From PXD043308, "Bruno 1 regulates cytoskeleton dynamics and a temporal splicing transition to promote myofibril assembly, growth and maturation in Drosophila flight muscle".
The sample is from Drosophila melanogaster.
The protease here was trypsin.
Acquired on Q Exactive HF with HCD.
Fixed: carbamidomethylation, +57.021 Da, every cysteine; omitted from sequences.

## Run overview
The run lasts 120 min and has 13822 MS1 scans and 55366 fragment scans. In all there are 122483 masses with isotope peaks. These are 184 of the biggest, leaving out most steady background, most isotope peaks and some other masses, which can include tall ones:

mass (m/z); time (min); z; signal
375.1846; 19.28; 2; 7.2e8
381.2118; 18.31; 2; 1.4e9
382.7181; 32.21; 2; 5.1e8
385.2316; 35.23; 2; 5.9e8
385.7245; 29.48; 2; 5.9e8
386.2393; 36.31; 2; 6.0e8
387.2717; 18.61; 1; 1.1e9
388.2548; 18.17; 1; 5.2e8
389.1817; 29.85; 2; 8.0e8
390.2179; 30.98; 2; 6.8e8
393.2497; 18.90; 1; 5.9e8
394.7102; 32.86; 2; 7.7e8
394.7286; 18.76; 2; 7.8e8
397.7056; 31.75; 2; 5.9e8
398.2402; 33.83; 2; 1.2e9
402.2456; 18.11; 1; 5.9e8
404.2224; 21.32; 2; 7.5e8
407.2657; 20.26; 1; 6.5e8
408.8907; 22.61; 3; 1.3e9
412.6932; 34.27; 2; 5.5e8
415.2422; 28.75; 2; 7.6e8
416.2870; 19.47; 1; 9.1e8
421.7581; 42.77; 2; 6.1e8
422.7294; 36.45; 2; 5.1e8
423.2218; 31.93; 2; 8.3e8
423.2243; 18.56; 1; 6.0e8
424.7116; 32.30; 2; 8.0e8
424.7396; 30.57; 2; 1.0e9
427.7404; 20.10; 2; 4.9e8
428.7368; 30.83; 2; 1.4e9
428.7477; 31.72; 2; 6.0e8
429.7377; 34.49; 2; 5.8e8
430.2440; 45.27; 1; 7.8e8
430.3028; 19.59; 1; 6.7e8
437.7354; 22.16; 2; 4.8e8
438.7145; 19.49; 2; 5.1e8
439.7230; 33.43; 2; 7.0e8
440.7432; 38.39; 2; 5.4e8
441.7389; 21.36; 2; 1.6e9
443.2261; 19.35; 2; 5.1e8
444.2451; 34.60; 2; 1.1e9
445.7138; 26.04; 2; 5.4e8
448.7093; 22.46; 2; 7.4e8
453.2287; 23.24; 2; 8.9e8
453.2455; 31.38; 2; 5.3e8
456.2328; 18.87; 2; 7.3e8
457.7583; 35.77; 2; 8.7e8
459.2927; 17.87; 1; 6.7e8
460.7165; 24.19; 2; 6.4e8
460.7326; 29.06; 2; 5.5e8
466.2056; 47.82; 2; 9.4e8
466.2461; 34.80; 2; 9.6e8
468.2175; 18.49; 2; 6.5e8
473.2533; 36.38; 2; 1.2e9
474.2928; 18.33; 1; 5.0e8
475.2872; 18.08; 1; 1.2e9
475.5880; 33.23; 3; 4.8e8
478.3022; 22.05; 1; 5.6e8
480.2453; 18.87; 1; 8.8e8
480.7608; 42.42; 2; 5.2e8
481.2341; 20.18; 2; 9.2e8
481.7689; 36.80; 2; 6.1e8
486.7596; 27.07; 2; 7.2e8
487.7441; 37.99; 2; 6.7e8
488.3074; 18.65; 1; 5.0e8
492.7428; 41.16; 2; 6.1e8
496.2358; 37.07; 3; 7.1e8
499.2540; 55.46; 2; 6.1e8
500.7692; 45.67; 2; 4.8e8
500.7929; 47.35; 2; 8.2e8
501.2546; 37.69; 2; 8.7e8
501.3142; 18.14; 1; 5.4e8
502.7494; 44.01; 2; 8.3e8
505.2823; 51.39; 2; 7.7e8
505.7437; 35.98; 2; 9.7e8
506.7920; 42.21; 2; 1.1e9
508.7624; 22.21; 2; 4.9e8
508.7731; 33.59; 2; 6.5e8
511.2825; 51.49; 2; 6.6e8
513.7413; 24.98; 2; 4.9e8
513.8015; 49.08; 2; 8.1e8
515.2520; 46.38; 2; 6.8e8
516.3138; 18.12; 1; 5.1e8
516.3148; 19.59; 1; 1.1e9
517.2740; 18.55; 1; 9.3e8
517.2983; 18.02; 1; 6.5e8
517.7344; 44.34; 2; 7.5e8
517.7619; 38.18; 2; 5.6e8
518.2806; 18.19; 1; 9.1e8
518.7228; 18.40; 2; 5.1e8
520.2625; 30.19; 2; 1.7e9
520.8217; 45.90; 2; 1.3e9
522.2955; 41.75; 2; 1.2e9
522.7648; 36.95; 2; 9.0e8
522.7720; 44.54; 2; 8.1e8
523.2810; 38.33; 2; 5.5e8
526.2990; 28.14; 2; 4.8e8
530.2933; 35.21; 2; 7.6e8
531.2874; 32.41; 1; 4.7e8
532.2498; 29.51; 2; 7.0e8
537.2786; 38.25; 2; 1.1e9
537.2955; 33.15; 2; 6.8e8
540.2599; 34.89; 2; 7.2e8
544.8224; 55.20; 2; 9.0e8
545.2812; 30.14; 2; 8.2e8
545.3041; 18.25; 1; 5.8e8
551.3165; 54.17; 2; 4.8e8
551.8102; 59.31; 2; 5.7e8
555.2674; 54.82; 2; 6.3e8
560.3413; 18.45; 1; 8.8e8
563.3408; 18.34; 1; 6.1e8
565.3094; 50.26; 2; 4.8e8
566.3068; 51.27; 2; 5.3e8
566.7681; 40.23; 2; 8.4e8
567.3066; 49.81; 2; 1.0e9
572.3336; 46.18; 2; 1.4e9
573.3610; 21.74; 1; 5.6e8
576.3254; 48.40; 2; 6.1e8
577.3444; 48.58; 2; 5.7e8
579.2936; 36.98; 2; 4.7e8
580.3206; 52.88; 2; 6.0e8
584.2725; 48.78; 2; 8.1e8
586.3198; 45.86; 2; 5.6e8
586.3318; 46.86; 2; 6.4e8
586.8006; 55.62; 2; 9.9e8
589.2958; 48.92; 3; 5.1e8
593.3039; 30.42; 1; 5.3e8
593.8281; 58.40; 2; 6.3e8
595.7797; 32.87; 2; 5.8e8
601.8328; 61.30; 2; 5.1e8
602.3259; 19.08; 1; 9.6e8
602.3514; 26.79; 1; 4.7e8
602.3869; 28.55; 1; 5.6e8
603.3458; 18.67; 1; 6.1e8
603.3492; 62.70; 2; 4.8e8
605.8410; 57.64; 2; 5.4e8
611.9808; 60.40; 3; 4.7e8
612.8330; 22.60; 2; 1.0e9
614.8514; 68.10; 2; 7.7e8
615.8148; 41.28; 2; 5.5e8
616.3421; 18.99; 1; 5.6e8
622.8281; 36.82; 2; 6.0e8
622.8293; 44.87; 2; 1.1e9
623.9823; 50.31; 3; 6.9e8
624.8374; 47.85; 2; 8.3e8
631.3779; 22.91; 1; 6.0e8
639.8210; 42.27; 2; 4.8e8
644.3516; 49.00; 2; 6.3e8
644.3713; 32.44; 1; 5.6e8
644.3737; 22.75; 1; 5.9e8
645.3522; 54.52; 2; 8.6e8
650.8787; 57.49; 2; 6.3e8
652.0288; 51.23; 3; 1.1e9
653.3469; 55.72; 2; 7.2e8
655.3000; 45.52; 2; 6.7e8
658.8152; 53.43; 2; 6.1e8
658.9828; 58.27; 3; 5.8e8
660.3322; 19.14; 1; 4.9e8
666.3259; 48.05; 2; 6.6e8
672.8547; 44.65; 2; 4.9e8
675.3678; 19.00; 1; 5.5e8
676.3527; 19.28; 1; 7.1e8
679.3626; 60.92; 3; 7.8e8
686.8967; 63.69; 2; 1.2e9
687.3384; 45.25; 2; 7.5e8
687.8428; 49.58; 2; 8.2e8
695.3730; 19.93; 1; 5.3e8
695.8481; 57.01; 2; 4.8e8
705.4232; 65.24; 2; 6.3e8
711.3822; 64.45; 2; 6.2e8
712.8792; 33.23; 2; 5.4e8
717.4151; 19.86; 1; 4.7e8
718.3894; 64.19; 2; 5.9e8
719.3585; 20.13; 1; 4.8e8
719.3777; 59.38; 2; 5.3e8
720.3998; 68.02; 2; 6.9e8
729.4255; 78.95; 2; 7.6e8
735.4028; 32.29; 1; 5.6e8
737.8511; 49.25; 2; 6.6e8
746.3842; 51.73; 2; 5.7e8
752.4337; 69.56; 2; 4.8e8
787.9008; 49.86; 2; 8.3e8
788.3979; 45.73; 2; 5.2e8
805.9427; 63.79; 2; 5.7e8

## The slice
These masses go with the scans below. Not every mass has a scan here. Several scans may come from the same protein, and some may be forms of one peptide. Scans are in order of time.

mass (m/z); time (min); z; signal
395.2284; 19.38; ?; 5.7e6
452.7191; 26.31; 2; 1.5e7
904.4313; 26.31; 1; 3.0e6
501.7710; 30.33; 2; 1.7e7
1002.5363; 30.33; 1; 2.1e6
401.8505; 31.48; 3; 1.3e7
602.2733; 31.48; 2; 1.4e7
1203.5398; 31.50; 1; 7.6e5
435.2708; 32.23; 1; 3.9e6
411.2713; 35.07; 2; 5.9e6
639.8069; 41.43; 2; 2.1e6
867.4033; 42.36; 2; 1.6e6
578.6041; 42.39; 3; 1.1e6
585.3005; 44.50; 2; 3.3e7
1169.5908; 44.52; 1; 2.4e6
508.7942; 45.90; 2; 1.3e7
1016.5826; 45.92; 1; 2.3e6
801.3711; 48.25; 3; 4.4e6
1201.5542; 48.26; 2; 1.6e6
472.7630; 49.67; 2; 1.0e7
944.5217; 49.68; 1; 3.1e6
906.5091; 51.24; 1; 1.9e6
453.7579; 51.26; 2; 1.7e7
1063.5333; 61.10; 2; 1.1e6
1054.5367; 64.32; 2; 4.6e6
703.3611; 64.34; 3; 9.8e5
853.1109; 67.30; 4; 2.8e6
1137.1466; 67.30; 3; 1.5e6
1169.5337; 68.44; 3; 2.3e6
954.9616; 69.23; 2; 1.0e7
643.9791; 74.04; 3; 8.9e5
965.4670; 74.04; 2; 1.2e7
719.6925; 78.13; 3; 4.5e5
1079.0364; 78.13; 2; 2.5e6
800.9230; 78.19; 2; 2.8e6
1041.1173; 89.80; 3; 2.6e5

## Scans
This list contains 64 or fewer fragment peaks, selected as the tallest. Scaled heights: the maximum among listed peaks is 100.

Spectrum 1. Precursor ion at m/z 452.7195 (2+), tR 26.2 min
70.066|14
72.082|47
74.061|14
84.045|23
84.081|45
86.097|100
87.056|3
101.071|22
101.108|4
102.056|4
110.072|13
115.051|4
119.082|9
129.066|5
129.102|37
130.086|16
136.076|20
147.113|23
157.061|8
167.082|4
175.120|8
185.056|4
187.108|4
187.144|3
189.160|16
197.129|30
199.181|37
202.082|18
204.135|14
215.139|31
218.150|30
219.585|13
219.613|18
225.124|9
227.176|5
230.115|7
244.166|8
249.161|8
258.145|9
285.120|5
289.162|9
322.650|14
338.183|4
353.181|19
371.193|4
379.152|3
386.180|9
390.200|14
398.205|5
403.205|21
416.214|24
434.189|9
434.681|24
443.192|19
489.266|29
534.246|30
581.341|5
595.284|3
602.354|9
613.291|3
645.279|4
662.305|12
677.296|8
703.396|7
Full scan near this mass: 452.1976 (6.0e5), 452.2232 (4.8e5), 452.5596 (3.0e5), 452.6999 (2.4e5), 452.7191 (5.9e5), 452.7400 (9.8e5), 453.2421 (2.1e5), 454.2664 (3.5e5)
Sequence: EIQMNGGR [secure, 98%]
Source protein: Bent, isoform I (bt, L0MN91)
Labelled peaks: 84.045 = imm(E-H2O), 86.097 = imm(L/I), 87.056 = imm(N), 101.071 = imm(Q), 102.056 = a1, 175.120 = y1, 215.139 = a2, 225.124 = b2-H2O, 289.162 = y3, 353.181 = b3-H2O, 371.193 = b3, 386.180 = y4-NH3, 403.205 = y4, 534.246 = y5, 645.279 = y6-NH3, 662.305 = y6
Likely co-fragmented peptide: SNTIVGDAK (2+), giving 147.113 = y1, 202.082 = b2, 218.150 = y2, 390.200 = y4, 416.214 = b4, 489.266 = y5, 602.354 = y6, 703.396 = y7

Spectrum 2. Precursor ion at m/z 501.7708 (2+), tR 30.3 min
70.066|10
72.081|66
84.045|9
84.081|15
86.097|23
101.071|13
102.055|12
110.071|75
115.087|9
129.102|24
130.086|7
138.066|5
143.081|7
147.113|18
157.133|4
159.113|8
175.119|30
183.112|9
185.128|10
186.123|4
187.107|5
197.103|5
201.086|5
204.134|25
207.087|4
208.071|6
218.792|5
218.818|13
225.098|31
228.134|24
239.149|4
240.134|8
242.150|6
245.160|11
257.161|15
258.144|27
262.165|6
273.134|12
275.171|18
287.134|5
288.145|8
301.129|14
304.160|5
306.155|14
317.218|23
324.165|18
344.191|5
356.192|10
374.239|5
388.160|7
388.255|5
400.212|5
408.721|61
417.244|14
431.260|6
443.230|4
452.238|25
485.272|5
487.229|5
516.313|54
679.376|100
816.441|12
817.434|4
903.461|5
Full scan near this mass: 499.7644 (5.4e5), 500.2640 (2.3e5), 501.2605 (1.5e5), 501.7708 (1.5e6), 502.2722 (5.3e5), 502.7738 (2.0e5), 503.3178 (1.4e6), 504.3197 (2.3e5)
Sequence: VSHYVIER [secure, 99%]
Source protein: Bent, isoform I (bt, L0MN91)
Labelled peaks: 72.081 = imm(V), 84.045 = imm(E-H2O), 86.097 = imm(L/I), 102.055 = imm(E), 110.071 = imm(H), 159.113 = a2, 175.119 = y1, 187.107 = b2, 197.103 = internal SH-CO, 207.087 = internal SH-H2O, 225.098 = internal SH, 273.134 = internal HY-CO, 287.134 = y2-NH3, 301.129 = internal HY, 304.160 = y2, 306.155 = b3-H2O, 324.165 = b3, 388.160 = internal SHY, 408.721 = y6++, 417.244 = y3, 443.230 = y7-H2O++, 452.238 = y7++, 487.229 = b4, 516.313 = y4, 679.376 = y5, 816.441 = y6, 903.461 = y7

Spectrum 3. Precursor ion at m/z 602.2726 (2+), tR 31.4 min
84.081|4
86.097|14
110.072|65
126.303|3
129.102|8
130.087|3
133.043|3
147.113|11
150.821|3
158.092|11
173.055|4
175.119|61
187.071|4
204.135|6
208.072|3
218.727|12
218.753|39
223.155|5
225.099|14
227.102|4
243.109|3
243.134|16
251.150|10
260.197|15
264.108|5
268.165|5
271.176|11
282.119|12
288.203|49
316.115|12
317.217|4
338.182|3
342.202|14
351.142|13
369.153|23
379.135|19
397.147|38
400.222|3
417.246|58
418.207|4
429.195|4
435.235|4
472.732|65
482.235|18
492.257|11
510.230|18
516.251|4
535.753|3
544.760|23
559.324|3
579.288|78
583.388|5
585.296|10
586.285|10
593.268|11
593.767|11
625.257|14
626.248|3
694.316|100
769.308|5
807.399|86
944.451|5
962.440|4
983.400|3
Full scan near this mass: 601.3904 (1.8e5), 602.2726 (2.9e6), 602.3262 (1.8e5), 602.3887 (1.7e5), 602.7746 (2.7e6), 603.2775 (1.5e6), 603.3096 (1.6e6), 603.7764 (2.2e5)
Sequence: DGSHLDSGPYR [secure, 99%]
Source protein: Bent, isoform I (bt, L0MN91)
Labelled peaks: 86.097 = imm(L/I), 110.072 = imm(H), 158.092 = y1-NH3, 173.055 = b2, 175.119 = y1, 223.155 = internal HL-CO, 225.099 = internal SH, 251.150 = internal HL, 264.108 = internal GSH-H2O, 282.119 = internal GSH, 338.182 = y2, 369.153 = a4, 379.135 = b4-H2O, 397.147 = b4, 418.207 = y3-NH3, 435.235 = y3, 472.732 = y8++, 482.235 = a5, 492.257 = y4, 510.230 = b5, 516.251 = y9++, 535.753 = y10-H2O++, 544.760 = y10++, 579.288 = y5, 593.268 = parent-H2O++, 593.767 = parent-H2O++ isotope, 625.257 = b6, 694.316 = y6, 769.308 = b8, 807.399 = y7, 944.451 = y8

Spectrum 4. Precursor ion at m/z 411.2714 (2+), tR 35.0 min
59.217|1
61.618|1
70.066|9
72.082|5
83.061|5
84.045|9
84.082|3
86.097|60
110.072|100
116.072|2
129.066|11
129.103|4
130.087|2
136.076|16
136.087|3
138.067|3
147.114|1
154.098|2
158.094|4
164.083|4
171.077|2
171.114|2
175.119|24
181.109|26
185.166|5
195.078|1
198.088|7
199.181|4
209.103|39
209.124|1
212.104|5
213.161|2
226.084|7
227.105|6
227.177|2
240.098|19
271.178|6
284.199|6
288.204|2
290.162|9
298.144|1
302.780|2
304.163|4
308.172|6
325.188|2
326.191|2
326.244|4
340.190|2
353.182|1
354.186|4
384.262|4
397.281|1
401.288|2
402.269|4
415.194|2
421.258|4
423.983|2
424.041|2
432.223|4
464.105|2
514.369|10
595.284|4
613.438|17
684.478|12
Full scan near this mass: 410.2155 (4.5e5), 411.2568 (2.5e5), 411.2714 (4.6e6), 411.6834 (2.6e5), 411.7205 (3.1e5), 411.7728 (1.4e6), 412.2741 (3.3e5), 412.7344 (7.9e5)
Sequence: HAVLIIR [secure, 99%]
Source protein: Bent, isoform I (bt, L0MN91)
Labelled peaks: 72.082 = imm(V), 86.097 = imm(L/I), 110.072 = imm(H), 158.094 = y1-NH3, 171.114 = internal AV, 175.119 = y1, 181.109 = a2, 185.166 = internal VL-CO, 199.181 = internal LI-CO, 209.103 = b2, 213.161 = internal VL, 227.177 = internal LI, 271.178 = y2-NH3, 284.199 = internal AVL, 288.204 = y2, 290.162 = b3-H2O, 308.172 = b3, 326.244 = internal VLI, 384.262 = y3-NH3, 397.281 = internal AVLI, 401.288 = y3, 402.269 = parent-H2O++, 421.258 = b4, 514.369 = y4, 613.438 = y5, 684.478 = y6

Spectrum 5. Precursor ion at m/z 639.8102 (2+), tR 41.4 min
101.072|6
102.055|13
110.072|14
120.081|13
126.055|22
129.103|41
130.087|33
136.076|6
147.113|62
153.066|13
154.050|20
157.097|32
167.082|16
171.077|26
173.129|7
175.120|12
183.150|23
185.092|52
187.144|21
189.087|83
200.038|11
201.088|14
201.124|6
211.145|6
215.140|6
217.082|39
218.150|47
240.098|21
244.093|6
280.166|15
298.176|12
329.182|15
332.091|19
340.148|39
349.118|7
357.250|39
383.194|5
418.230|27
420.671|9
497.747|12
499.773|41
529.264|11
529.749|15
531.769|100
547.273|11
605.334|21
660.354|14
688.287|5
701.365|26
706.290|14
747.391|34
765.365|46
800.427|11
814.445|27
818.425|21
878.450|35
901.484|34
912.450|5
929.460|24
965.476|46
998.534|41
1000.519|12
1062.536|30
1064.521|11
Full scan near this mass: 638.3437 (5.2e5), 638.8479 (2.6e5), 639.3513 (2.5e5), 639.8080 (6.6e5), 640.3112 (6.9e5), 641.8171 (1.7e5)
Sequence: SEPSLCTM[Oxidation]PIK [secure, 99%]
Source protein: Bent, isoform I (bt, L0MN91)
Labelled peaks: 102.055 = imm(E), 129.103 = y1-H2O, 130.087 = y1-NH3, 147.113 = y1, 189.087 = a2, 217.082 = b2, 280.166 = internal PSL-H2O, 298.176 = internal PSL, 357.250 = y3, 499.773 = y9-CH4SO++, 531.769 = y9++, 605.334 = y5, 701.365 = y6-CH4SO, 706.290 = internal PSLCTM[Oxidation], 765.365 = y6, 814.445 = y7-CH4SO, 878.450 = y7, 901.484 = y8-CH4SO, 965.476 = y8, 998.534 = y9-CH4SO, 1062.536 = y9

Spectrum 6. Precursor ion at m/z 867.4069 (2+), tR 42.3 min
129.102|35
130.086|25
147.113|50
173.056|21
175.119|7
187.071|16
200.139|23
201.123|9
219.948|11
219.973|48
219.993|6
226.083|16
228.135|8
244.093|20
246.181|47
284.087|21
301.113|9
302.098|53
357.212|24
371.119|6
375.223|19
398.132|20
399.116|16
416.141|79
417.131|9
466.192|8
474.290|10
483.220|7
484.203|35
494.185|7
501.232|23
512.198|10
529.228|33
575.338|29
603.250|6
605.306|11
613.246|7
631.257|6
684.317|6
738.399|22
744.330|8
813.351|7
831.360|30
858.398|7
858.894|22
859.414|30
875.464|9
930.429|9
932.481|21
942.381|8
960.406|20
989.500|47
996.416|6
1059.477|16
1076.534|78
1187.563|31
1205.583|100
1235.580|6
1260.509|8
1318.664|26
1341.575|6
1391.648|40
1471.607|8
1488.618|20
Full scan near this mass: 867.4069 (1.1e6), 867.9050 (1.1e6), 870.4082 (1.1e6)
Sequence: DGENIESGGHYTVEVK [secure, 99%]
Source protein: Bent, isoform I (bt, L0MN91)
Labelled peaks: 129.102 = y1-H2O, 130.086 = y1-NH3, 147.113 = y1, 173.056 = b2, 187.071 = internal GE, 200.139 = internal NI-CO, 201.123 = internal TV, 226.083 = internal EN-H2O, 228.135 = internal NI, 244.093 = internal EN, 246.181 = y2, 284.087 = b3-H2O, 301.113 = internal GEN, 302.098 = b3, 357.212 = y3-H2O, 375.223 = y3, 398.132 = b4-H2O, 399.116 = b4-NH3, 416.141 = b4, 474.290 = y4, 501.232 = a5, 512.198 = b5-NH3, 529.228 = b5, 575.338 = y5, 738.399 = y6, 858.398 = parent-H2O++, 858.894 = parent-NH3++, 875.464 = y7, 932.481 = y8, 989.500 = y9, 1076.534 = y10, 1187.563 = y11-H2O, 1205.583 = y11, 1260.509 = b12, 1318.664 = y12, 1341.575 = b13-H2O, 1471.607 = b14-NH3, 1488.618 = b14

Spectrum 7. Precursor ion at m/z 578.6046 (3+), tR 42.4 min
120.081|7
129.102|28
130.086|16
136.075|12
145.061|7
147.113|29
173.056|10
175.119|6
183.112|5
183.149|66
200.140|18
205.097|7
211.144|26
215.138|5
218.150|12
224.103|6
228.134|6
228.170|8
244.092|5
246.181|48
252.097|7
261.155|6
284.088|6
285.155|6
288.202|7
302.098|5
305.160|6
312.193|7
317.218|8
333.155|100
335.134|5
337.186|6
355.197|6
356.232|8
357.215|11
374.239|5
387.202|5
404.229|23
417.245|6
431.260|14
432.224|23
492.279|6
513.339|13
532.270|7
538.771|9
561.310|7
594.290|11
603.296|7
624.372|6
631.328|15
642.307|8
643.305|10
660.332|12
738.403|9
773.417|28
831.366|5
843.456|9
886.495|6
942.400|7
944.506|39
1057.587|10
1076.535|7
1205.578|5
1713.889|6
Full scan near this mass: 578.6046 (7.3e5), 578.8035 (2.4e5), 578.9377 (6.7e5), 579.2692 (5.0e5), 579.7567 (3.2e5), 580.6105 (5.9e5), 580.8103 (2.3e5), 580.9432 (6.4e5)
Same neutral mass as scan 6, in a different charge state and at about the same time. The peaks in common include scan 6's b2, b3, y1, y2, y6, y10 and y11.
Sequence: DGENIESGGHYTVEVK [probable, 90%]
Source protein: Bent, isoform I (bt, L0MN91)
Labelled peaks: 129.102 = y1-H2O, 130.086 = y1-NH3, 136.075 = imm(Y), 145.061 = a2, 147.113 = y1, 173.056 = b2, 228.170 = y2-H2O, 246.181 = y2, 284.088 = b3-H2O, 302.098 = b3, 357.215 = y3-H2O, 538.771 = y10++, 594.290 = y11-H2O++, 603.296 = y11++, 738.403 = y6, 1076.535 = y10, 1205.578 = y11
Likely co-fragmented peptide: DGPILQDGVNK (2+), giving 261.155 = y2, 417.245 = y4, 532.270 = y5, 660.332 = y6, 773.417 = y7, 886.495 = y8

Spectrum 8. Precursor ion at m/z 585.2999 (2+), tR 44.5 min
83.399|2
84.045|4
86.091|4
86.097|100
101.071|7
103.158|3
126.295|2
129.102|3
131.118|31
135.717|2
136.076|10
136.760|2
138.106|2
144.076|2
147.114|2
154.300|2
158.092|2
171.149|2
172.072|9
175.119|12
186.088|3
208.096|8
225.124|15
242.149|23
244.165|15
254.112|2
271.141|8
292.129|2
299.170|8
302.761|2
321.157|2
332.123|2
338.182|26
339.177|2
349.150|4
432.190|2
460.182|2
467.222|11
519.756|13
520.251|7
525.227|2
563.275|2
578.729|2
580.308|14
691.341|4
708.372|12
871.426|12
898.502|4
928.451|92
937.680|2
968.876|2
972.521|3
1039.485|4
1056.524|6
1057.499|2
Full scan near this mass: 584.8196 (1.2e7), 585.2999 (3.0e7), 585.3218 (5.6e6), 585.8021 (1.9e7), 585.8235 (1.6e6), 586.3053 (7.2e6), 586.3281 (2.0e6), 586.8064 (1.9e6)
Sequence: IQGYQIEYR [secure, 99%]
Source protein: Bent, isoform I (bt, L0MN91)
Labelled peaks: 84.045 = imm(E-H2O), 86.097 = imm(L/I), 101.071 = imm(Q), 136.076 = imm(Y), 158.092 = y1-NH3, 175.119 = y1, 186.088 = internal QG, 225.124 = b2-NH3, 242.149 = b2, 292.129 = internal YQ, 299.170 = b3, 321.157 = y2-NH3, 338.182 = y2, 349.150 = internal QGY, 467.222 = y3, 519.756 = y8-H2O++, 520.251 = y8-NH3++, 563.275 = y4-NH3, 580.308 = y4, 691.341 = y5-NH3, 708.372 = y5, 871.426 = y6, 928.451 = y7, 1039.485 = y8-NH3

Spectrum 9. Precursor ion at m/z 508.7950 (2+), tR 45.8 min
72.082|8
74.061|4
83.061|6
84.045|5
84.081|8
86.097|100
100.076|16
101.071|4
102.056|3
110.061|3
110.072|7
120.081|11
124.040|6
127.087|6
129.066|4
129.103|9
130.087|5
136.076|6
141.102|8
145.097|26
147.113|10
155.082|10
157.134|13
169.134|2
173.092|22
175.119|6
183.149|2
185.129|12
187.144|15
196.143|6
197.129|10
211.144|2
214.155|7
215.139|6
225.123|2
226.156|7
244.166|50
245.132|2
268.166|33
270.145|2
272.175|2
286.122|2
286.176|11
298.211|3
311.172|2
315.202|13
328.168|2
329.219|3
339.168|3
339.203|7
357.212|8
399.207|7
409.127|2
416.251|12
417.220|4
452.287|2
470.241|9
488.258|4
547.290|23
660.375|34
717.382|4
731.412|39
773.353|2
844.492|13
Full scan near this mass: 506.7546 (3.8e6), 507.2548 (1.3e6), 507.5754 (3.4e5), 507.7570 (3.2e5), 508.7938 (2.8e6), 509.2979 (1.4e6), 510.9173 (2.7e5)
Sequence: ATLAIMTAPK [secure, 99%]
Source protein: Bent, isoform I (bt, L0MN91)
Labelled peaks: 74.061 = imm(T), 84.081 = imm(K-NH3), 86.097 = imm(L/I), 129.103 = y1-H2O, 130.087 = y1-NH3, 145.097 = a2, 147.113 = y1, 155.082 = b2-H2O, 157.134 = internal LA-CO, 173.092 = b2, 185.129 = internal LA, 187.144 = internal TL-CO, 197.129 = internal TL-H2O, 215.139 = internal TL, 226.156 = y2-H2O, 244.166 = y2, 245.132 = internal IM, 268.166 = b3-H2O, 270.145 = internal TAP, 286.176 = b3, 298.211 = internal LAI, 315.202 = y3, 329.219 = a4, 339.203 = b4-H2O, 357.212 = b4, 416.251 = y4, 417.220 = internal AIMT, 452.287 = b5-H2O, 547.290 = y5, 660.375 = y6, 731.412 = y7, 844.492 = y8

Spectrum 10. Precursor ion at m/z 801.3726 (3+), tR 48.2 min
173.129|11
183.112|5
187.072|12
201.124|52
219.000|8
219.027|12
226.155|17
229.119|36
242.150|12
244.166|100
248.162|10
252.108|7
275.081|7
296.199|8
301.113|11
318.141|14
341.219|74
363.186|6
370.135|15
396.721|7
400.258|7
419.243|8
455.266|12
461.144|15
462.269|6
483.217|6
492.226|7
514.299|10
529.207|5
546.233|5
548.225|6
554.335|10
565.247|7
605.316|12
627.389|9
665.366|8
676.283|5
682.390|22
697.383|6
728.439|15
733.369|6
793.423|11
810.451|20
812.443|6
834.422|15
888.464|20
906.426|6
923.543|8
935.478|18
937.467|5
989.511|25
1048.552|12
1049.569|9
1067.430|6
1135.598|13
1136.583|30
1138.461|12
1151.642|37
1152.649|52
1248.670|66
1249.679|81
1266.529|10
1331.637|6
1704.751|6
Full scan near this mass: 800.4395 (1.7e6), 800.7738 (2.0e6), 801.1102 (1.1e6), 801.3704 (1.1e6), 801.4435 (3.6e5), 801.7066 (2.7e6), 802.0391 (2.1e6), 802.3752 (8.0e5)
Sequence: DANCIQNHNAQFTCTINGVPK [secure, 99%]
Source protein: Bent, isoform I (bt, L0MN91)
Labelled peaks: 187.072 = b2, 226.155 = y2-H2O, 244.166 = y2, 301.113 = b3, 400.258 = y4, 461.144 = b4, 514.299 = y5, 627.389 = y6, 728.439 = y7, 888.464 = y8, 906.426 = y16-NH3++, 989.511 = y9, 1067.430 = b9, 1136.583 = y10, 1138.461 = b10, 1266.529 = b11

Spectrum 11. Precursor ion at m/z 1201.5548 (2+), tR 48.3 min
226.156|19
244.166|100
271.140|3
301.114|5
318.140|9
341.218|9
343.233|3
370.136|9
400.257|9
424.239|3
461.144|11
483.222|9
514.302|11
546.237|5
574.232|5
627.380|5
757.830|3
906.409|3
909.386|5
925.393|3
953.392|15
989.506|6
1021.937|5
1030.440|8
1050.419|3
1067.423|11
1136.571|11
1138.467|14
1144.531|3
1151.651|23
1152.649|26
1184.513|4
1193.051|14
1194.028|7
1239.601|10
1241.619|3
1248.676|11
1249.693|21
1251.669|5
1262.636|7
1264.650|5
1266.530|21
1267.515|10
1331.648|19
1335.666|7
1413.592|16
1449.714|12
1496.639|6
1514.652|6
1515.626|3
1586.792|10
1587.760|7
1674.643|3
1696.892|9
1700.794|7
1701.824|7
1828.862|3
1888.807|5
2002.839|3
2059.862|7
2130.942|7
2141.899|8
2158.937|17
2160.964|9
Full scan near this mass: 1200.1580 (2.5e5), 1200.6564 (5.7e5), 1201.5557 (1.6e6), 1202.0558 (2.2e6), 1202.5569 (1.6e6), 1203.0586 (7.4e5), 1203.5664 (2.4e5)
The same neutral mass as scan 10, in a different charge state and at about the same time. Shared peaks include scan 10's b10, b11, y2, y4, y5, y6, y9 and y10.
Sequence: DANCIQNHNAQFTCTINGVPK [secure, 99%]
Source protein: Bent, isoform I (bt, L0MN91)
Labelled peaks: 226.156 = y2-H2O, 244.166 = y2, 271.140 = internal NGV, 301.114 = b3, 343.233 = y3, 400.257 = y4, 461.144 = b4, 514.302 = y5, 546.237 = a5, 574.232 = b5, 627.380 = y6, 757.830 = b13++, 925.393 = a8, 953.392 = b8, 989.506 = y9, 1021.937 = b18-NH3++, 1030.440 = b18++, 1050.419 = b9-NH3, 1067.423 = b9, 1136.571 = y10, 1138.467 = b10, 1193.051 = parent-NH3++, 1264.650 = y11, 1266.530 = b11, 1335.666 = y12, 1413.592 = b12, 1449.714 = y13, 1496.639 = b13-H2O, 1514.652 = b13, 1586.792 = y14, 1674.643 = b14, 1700.794 = y15, 1828.862 = y16, 1888.807 = b16, 2002.839 = b17, 2059.862 = b18, 2130.942 = a19, 2141.899 = b19-NH3, 2158.937 = b19

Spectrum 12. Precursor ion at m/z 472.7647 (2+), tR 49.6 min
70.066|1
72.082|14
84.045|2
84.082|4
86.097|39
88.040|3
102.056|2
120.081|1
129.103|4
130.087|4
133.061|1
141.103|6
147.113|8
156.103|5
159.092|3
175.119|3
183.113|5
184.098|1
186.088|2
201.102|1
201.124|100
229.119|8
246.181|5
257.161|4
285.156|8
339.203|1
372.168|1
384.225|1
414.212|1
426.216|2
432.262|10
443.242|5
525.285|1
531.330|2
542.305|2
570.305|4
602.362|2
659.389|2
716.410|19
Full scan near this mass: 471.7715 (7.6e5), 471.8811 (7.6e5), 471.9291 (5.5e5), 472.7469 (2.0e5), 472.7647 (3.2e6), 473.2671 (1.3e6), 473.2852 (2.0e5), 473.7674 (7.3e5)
Sequence: DIGGAVWVK [secure, 99%]
Source protein: Bent, isoform I (bt, L0MN91)
Labelled peaks: 72.082 = imm(V), 84.082 = imm(K-NH3), 86.097 = imm(L/I), 88.040 = a1, 129.103 = y1-H2O, 130.087 = y1-NH3, 147.113 = y1, 159.092 = imm(W), 186.088 = internal GGA, 201.124 = a2, 229.119 = b2, 246.181 = y2, 285.156 = internal GGAV, 414.212 = internal GAVW, 432.262 = y3, 531.330 = y4, 602.362 = y5, 659.389 = y6, 716.410 = y7

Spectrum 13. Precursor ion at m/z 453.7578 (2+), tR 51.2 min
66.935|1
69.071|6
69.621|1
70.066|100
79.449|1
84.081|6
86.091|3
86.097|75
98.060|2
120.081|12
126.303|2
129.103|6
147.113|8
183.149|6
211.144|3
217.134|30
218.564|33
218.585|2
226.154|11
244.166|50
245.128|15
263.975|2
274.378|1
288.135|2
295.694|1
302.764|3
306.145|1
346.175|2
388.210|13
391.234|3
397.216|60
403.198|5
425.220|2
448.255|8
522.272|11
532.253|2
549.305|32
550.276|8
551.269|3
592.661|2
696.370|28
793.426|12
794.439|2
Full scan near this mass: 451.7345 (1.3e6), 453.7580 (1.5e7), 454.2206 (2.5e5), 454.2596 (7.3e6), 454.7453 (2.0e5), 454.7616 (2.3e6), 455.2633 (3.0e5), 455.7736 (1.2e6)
Sequence: IPFTGFPK [secure, 99%]
Source protein: Bent, isoform I (bt, L0MN91)
Labelled peaks: 70.066 = imm(P), 84.081 = imm(K-NH3), 86.097 = imm(L/I), 120.081 = imm(F), 129.103 = y1-H2O, 147.113 = y1, 183.149 = a2, 211.144 = b2, 217.134 = internal PF-CO, 226.154 = y2-H2O, 244.166 = y2, 245.128 = internal PF, 288.135 = internal FTG-H2O, 306.145 = internal FTG, 346.175 = internal PFT, 388.210 = y7-H2O++, 391.234 = y3, 397.216 = y7++, 403.198 = internal PFTG, 448.255 = y4, 549.305 = y5, 696.370 = y6, 793.426 = y7

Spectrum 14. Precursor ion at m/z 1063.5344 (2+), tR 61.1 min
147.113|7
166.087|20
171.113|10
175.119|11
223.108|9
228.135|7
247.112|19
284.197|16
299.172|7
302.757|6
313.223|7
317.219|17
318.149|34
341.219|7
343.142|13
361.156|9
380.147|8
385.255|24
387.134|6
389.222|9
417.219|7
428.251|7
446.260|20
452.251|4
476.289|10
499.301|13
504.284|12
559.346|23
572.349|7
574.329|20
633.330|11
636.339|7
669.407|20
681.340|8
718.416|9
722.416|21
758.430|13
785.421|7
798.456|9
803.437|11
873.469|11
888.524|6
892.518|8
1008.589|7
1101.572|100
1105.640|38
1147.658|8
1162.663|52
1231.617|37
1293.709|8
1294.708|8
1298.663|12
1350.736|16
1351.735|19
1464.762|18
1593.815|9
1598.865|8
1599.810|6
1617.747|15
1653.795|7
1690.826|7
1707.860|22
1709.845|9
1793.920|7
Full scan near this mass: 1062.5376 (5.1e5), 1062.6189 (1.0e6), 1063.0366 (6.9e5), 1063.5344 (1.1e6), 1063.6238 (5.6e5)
Sequence: VM[Oxidation]AVNENGMGPPLEGLNPIR at M+2 [secure, 99%]
Source protein: Bent, isoform I (bt, L0MN91)
Labelled peaks: 175.119 = y1, 247.112 = b2, 318.149 = b3, 343.142 = internal GMGP, 385.255 = y3, 389.222 = a4, 417.219 = b4, 499.301 = y4, 669.407 = y6, 798.456 = y7, 1008.589 = y9, 1105.640 = y10, 1162.663 = y11, 1293.709 = y12, 1294.708 = y12 isotope, 1350.736 = y13, 1351.735 = y13 isotope, 1464.762 = y14, 1593.815 = y15, 1690.826 = y16-NH3, 1707.860 = y16

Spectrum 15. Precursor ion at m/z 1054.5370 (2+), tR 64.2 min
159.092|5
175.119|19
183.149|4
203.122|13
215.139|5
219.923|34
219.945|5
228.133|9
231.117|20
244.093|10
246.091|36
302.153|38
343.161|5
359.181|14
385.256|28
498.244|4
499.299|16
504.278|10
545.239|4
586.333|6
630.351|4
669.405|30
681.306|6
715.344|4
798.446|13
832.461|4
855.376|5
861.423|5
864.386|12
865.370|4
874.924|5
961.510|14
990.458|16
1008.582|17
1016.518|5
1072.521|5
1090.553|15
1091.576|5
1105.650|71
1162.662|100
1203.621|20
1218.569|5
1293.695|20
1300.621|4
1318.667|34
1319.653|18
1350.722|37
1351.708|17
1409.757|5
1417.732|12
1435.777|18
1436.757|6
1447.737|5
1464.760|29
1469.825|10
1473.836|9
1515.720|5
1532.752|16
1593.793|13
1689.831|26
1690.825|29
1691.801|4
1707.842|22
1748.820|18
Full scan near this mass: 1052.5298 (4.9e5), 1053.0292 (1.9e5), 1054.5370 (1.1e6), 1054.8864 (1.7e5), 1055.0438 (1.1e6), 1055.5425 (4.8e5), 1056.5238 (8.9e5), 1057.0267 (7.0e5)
Sequence: VMAVNENGMGPPLEGLNPIR [secure, 99%]
Source protein: Bent, isoform I (bt, L0MN91)
Labelled peaks: 175.119 = y1, 203.122 = a2, 228.133 = internal LN, 231.117 = b2, 244.093 = internal NE, 246.091 = internal GMG, 302.153 = b3, 343.161 = internal VNE, 385.256 = y3, 498.244 = b5-NH3, 499.299 = y4, 669.405 = y6, 798.446 = y7, 1008.582 = y9, 1162.662 = y11, 1293.695 = y12, 1350.722 = y13, 1447.737 = y14-NH3, 1464.760 = y14, 1593.793 = y15, 1689.831 = y16-H2O, 1690.825 = y16-NH3, 1707.842 = y16

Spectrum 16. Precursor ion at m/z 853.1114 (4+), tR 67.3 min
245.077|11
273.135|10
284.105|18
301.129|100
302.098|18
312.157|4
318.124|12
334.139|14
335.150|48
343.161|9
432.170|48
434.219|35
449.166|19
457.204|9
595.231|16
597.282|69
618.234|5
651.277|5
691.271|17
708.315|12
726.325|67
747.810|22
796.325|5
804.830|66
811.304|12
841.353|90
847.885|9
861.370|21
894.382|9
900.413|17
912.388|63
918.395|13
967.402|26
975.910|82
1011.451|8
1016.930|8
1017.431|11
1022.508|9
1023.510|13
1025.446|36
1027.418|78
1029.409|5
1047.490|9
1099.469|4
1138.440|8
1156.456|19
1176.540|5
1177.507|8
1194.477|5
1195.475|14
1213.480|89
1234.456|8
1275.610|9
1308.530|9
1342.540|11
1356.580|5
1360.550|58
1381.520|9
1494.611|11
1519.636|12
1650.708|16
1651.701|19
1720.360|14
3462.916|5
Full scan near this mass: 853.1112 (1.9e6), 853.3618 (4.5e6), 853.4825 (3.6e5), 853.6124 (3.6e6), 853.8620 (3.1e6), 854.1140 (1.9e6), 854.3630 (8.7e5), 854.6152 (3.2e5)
Sequence: YHMYSEGDNHFLNINDVFGEDADEYVCR [secure, 99%]
Source protein: Bent, isoform I (bt, L0MN91)
Labelled peaks: 245.077 = internal ED, 273.135 = a2, 301.129 = b2, 302.098 = internal EGD, 318.124 = y2-NH3, 334.139 = internal FGE, 335.150 = y2, 343.161 = internal IND, 432.170 = b3, 434.219 = y3, 449.166 = internal FGED, 457.204 = internal NIND, 595.231 = b4, 597.282 = y4, 691.271 = b11++, 708.315 = y5-H2O, 726.325 = y5, 747.810 = b12++, 796.325 = b13-NH3++, 804.830 = b13++, 811.304 = b6, 841.353 = y6, 861.370 = b14++, 894.382 = y7-H2O, 912.388 = y7, 918.395 = b15++, 967.402 = b16-NH3++, 975.910 = b16++, 1016.930 = b17-NH3++, 1017.431 = b17-NH3++ isotope, 1025.446 = b17++, 1027.418 = y8, 1138.440 = y9-H2O, 1156.456 = y9, 1195.475 = y10-H2O, 1213.480 = y10, 1234.456 = b10, 1342.540 = b23++, 1360.550 = y11, 1381.520 = b11, 1494.611 = b12

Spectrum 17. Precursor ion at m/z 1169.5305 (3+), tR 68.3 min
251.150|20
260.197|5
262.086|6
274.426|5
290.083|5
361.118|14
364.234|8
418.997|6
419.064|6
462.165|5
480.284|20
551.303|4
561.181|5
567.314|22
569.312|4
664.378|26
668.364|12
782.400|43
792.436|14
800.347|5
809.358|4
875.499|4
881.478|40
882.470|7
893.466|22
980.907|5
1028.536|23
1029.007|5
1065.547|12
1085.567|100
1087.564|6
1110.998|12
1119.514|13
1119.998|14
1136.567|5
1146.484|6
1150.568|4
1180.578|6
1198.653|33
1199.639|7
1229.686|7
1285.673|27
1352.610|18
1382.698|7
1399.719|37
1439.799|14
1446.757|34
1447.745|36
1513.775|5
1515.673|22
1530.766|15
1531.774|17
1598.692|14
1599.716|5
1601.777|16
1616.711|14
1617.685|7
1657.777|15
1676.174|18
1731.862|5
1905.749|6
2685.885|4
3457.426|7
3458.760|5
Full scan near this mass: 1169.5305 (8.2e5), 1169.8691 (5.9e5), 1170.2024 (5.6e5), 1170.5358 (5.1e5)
Sequence: LHISNVQTGDDGDYTCEAMNSLGFVNTSGYLK [secure, 99%]
Source protein: Bent, isoform I (bt, L0MN91)
Labelled peaks: 251.150 = b2, 260.197 = y2, 262.086 = internal TC, 290.083 = internal CE, 361.118 = internal CEA, 364.234 = b3, 462.165 = internal TCEA, 480.284 = y4, 567.314 = y5, 664.378 = b6, 668.364 = y6, 782.400 = y7, 792.436 = b7, 800.347 = b15-NH3++, 881.478 = y8, 1028.536 = y9, 1065.547 = b10, 1085.567 = y10, 1146.484 = b21-NH3++, 1180.578 = b11, 1198.653 = y11, 1285.673 = y12, 1352.610 = b13, 1382.698 = y13-NH3, 1399.719 = y13, 1515.673 = b14, 1530.766 = y14, 1531.774 = y14 isotope, 1598.692 = b15-H2O, 1599.716 = b15-NH3, 1601.777 = y15, 1616.711 = b15

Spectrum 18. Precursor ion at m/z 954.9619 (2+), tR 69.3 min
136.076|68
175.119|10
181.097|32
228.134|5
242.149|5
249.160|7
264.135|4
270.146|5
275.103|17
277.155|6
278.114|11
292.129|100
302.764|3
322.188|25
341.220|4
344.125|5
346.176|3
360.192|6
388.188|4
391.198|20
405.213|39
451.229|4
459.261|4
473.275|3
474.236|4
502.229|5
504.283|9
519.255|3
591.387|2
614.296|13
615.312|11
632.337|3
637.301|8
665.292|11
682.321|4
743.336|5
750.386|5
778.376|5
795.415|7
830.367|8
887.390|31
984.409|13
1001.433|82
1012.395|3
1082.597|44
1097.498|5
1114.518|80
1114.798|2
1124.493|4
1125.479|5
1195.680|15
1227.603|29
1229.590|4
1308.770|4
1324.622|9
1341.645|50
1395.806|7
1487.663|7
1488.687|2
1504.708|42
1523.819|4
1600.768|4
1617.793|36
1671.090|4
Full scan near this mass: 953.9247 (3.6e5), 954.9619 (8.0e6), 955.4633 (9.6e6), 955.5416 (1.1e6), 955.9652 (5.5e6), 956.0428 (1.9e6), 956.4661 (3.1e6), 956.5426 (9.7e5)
Sequence: YQLYNLINGSEYEFR [secure, 99%]
Source protein: Bent, isoform I (bt, L0MN91)
Labelled peaks: 136.076 = imm(Y), 175.119 = y1, 228.134 = internal NL, 242.149 = internal QL, 249.160 = internal LY-CO, 264.135 = a2, 275.103 = b2-NH3, 277.155 = internal LY, 278.114 = internal YN, 292.129 = b2, 322.188 = y2, 341.220 = internal NLI, 388.188 = b3-NH3, 391.198 = internal LYN, 405.213 = b3, 451.229 = y3, 504.283 = internal LYNL, 519.255 = internal QLYN, 614.296 = y4, 665.292 = b5-NH3, 682.321 = b5, 743.336 = y5, 778.376 = b6-NH3, 830.367 = y6, 887.390 = y7, 984.409 = y8-NH3, 1001.433 = y8, 1097.498 = y9-NH3, 1114.518 = y9, 1227.603 = y10, 1324.622 = y11-NH3, 1341.645 = y11, 1504.708 = y12, 1600.768 = y13-NH3, 1617.793 = y13

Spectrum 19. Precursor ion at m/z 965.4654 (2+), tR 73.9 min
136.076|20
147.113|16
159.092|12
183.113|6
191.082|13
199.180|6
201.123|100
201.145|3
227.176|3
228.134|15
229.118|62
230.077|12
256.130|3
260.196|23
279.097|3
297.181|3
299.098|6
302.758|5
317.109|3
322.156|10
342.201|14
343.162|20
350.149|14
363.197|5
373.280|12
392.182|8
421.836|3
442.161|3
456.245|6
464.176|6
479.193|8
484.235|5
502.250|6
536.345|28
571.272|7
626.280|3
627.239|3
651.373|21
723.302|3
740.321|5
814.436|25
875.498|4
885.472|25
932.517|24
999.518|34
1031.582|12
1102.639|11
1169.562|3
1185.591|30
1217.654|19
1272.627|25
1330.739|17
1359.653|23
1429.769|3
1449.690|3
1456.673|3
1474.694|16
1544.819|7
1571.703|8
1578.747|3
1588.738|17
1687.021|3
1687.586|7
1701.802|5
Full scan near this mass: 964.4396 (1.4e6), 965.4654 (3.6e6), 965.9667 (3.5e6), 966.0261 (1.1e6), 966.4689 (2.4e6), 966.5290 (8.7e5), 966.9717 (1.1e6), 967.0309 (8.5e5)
Sequence: DILNDSSWNAYDYIIK [secure, 99%]
Source protein: Bent, isoform I (bt, L0MN91)
Labelled peaks: 136.076 = imm(Y), 147.113 = y1, 159.092 = imm(W), 199.180 = internal IL-CO, 201.123 = a2, 227.176 = internal IL, 228.134 = internal LN, 229.118 = b2, 230.077 = internal ND, 260.196 = y2, 279.097 = internal YD, 299.098 = internal NDS-H2O, 317.109 = internal NDS, 342.201 = b3, 343.162 = internal LND, 373.280 = y3, 392.182 = internal DYI, 442.161 = internal YDY, 456.245 = b4, 464.176 = internal NAYD, 536.345 = y4, 571.272 = b5, 651.373 = y5, 814.436 = y6, 885.472 = y7, 999.518 = y8, 1185.591 = y9, 1272.627 = y10, 1359.653 = y11, 1456.673 = y12-H2O, 1474.694 = y12, 1571.703 = y13-NH3, 1588.738 = y13, 1701.802 = y14
Likely co-fragmented peptide: VSSIDVLDAVGSNIVVSTR (2+), giving 363.197 = y3, 502.250 = b5, 875.498 = y8, 932.517 = y9, 1031.582 = y10, 1217.654 = y12, 1330.739 = y13, 1544.819 = y15

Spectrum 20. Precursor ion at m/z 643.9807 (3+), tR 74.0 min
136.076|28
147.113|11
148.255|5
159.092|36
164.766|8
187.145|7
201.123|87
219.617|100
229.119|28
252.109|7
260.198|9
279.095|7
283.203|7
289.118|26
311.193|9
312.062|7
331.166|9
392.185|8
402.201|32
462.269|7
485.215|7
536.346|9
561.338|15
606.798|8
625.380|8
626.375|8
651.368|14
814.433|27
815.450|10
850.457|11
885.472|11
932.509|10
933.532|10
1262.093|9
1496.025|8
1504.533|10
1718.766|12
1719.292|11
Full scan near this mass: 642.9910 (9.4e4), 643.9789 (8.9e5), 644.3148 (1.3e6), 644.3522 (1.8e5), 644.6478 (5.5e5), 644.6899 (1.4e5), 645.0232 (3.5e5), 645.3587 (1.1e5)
Same neutral mass as scan 19, at another charge and at about the same time. Shared peaks include that scan's b2, y1, y2, y4, y5, y6 and y7.
Sequence: DILNDSSWNAYDYIIK [secure, 99%]
Source protein: Bent, isoform I (bt, L0MN91)
Labelled peaks: 136.076 = imm(Y), 147.113 = y1, 159.092 = imm(W), 187.145 = y3++, 201.123 = a2, 229.119 = b2, 260.198 = y2, 279.095 = internal YD, 392.185 = internal DYI, 536.346 = y4, 651.368 = y5, 814.433 = y6, 885.472 = y7

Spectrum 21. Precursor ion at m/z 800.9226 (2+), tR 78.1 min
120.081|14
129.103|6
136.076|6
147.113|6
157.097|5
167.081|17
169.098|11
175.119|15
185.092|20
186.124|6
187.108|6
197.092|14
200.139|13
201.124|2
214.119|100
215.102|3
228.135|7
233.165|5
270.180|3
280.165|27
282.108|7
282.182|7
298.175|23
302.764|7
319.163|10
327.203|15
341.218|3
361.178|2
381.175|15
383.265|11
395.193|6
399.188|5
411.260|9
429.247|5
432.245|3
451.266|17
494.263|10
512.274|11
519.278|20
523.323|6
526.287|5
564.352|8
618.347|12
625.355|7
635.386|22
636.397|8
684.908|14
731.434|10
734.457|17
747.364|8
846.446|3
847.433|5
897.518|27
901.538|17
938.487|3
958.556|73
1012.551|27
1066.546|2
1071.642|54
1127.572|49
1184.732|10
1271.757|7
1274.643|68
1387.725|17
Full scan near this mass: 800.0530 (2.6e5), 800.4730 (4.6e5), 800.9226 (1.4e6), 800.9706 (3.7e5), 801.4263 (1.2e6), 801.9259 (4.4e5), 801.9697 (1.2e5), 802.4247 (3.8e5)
Sequence: VNIFDDYVAIYIR [secure, 99%]
Source protein: Bent, isoform I (bt, L0MN91)
Labelled peaks: 120.081 = imm(F), 136.076 = imm(Y), 175.119 = y1, 186.124 = a2, 197.092 = b2-NH3, 200.139 = internal NI-CO, 214.119 = b2, 228.135 = internal NI, 327.203 = b3, 451.266 = y3, 564.352 = y4, 635.386 = y5, 734.457 = y6, 897.518 = y7, 1012.551 = y8, 1127.572 = y9, 1274.643 = y10, 1387.725 = y11

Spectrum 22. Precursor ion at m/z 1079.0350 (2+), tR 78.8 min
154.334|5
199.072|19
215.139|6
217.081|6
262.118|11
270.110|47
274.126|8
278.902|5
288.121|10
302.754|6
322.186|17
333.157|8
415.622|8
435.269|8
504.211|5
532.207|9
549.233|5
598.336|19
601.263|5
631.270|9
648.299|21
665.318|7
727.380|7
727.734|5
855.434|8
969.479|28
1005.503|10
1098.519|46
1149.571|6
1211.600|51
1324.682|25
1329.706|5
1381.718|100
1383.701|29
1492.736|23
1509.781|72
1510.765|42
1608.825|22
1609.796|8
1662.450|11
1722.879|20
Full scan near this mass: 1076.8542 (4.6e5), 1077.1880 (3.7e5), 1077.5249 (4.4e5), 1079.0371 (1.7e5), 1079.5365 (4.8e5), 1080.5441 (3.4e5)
Sequence: DTAFNVQGLIENQEYIFR [secure, 99%]
Source protein: Bent, isoform I (bt, L0MN91)
Labelled peaks: 199.072 = b2-H2O, 217.081 = b2, 262.118 = internal FN, 270.110 = b3-H2O, 288.121 = b3, 322.186 = y2, 333.157 = internal AFN, 435.269 = y3, 532.207 = b5-NH3, 549.233 = b5, 598.336 = y4, 631.270 = b6-NH3, 648.299 = b6, 727.380 = y5, 855.434 = y6, 969.479 = y7, 1098.519 = y8, 1211.600 = y9, 1324.682 = y10, 1381.718 = y11, 1492.736 = y12-NH3, 1509.781 = y12, 1608.825 = y13, 1722.879 = y14

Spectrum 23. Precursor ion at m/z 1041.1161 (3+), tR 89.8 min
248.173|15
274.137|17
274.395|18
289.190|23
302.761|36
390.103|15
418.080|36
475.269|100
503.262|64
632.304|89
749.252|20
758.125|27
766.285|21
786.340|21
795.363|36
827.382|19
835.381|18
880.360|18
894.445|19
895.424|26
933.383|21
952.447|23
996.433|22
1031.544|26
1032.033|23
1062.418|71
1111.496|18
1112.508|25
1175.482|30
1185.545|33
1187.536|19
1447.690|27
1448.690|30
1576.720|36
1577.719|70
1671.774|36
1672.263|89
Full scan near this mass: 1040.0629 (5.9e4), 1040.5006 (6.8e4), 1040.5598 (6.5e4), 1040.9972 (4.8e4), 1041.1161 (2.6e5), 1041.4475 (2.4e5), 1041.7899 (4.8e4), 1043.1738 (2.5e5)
Sequence: CNDYNVLDTEYTVMNLIEM[Oxidation]GDYEFR at M+1 [probable, 85%]; else something else [outside chance, 15%]
Source protein: Bent, isoform I (bt, L0MN91)
Labelled peaks: 390.103 = b3, 749.252 = b6-NH3, 766.285 = b6, 786.340 = y6, 933.383 = y7, 1062.418 = y8, 1175.482 = y9

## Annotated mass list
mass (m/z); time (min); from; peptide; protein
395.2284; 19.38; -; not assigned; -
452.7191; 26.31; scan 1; EIQMNGGR; Bent, isoform I (L0MN91)
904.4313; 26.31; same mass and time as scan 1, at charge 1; EIQMNGGR; Bent, isoform I (L0MN91)
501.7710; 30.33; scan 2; VSHYVIER; Bent, isoform I (L0MN91)
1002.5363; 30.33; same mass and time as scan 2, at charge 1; VSHYVIER; Bent, isoform I (L0MN91)
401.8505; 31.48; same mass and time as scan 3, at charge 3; DGSHLDSGPYR; Bent, isoform I (L0MN91)
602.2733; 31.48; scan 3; DGSHLDSGPYR; Bent, isoform I (L0MN91)
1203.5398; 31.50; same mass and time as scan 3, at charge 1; DGSHLDSGPYR; Bent, isoform I (L0MN91)
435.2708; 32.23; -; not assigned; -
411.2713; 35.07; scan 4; HAVLIIR; Bent, isoform I (L0MN91)
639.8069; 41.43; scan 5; SEPSLCTM[Oxidation]PIK; Bent, isoform I (L0MN91)
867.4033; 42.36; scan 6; DGENIESGGHYTVEVK; Bent, isoform I (L0MN91)
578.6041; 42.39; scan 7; DGENIESGGHYTVEVK; Bent, isoform I (L0MN91)
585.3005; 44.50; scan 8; IQGYQIEYR; Bent, isoform I (L0MN91)
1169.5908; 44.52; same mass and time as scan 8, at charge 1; IQGYQIEYR; Bent, isoform I (L0MN91)
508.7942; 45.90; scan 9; ATLAIMTAPK; Bent, isoform I (L0MN91)
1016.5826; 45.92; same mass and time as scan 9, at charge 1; ATLAIMTAPK; Bent, isoform I (L0MN91)
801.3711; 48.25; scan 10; DANCIQNHNAQFTCTINGVPK; Bent, isoform I (L0MN91)
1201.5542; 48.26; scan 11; DANCIQNHNAQFTCTINGVPK; Bent, isoform I (L0MN91)
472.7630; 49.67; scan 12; DIGGAVWVK; Bent, isoform I (L0MN91)
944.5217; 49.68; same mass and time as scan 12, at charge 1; DIGGAVWVK; Bent, isoform I (L0MN91)
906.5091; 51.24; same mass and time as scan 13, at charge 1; IPFTGFPK; Bent, isoform I (L0MN91)
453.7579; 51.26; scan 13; IPFTGFPK; Bent, isoform I (L0MN91)
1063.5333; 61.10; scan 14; VM[Oxidation]AVNENGMGPPLEGLNPIR at M+2; Bent, isoform I (L0MN91)
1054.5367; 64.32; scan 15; VMAVNENGMGPPLEGLNPIR; Bent, isoform I (L0MN91)
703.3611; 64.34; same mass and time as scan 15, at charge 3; VMAVNENGMGPPLEGLNPIR; Bent, isoform I (L0MN91)
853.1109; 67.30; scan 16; YHMYSEGDNHFLNINDVFGEDADEYVCR; Bent, isoform I (L0MN91)
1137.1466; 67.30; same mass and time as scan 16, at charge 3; YHMYSEGDNHFLNINDVFGEDADEYVCR; Bent, isoform I (L0MN91)
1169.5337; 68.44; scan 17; LHISNVQTGDDGDYTCEAMNSLGFVNTSGYLK; Bent, isoform I (L0MN91)
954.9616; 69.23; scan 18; YQLYNLINGSEYEFR; Bent, isoform I (L0MN91)
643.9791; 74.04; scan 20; DILNDSSWNAYDYIIK; Bent, isoform I (L0MN91)
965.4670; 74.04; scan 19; DILNDSSWNAYDYIIK; Bent, isoform I (L0MN91)
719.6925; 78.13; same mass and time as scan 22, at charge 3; DTAFNVQGLIENQEYIFR; Bent, isoform I (L0MN91)
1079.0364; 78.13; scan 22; DTAFNVQGLIENQEYIFR; Bent, isoform I (L0MN91)
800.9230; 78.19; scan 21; VNIFDDYVAIYIR; Bent, isoform I (L0MN91)
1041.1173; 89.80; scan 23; CNDYNVLDTEYTVMNLIEM[Oxidation]GDYEFR at M+1; Bent, isoform I (L0MN91)

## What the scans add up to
- Scans 1, 2, 3, 4, 5, 6, 7, 8, 9, 10, 11, 12, 13, 14, 15, 16, 17, 18, 19, 20, 21, 22 and 23: 19 peptides of Bent, isoform I (bt, L0MN91). These scans cover residues 7014-7038, 7042-7056, 7124-7157, 7167-7177, 7226-7233, 7245-7276, 7332-7344, 7409-7416, 7433-7470, 7589-7609, 7627-7654, 7666-7675, 7698-7705, 7713-7728 and 7731-7748 of its 8866 residues.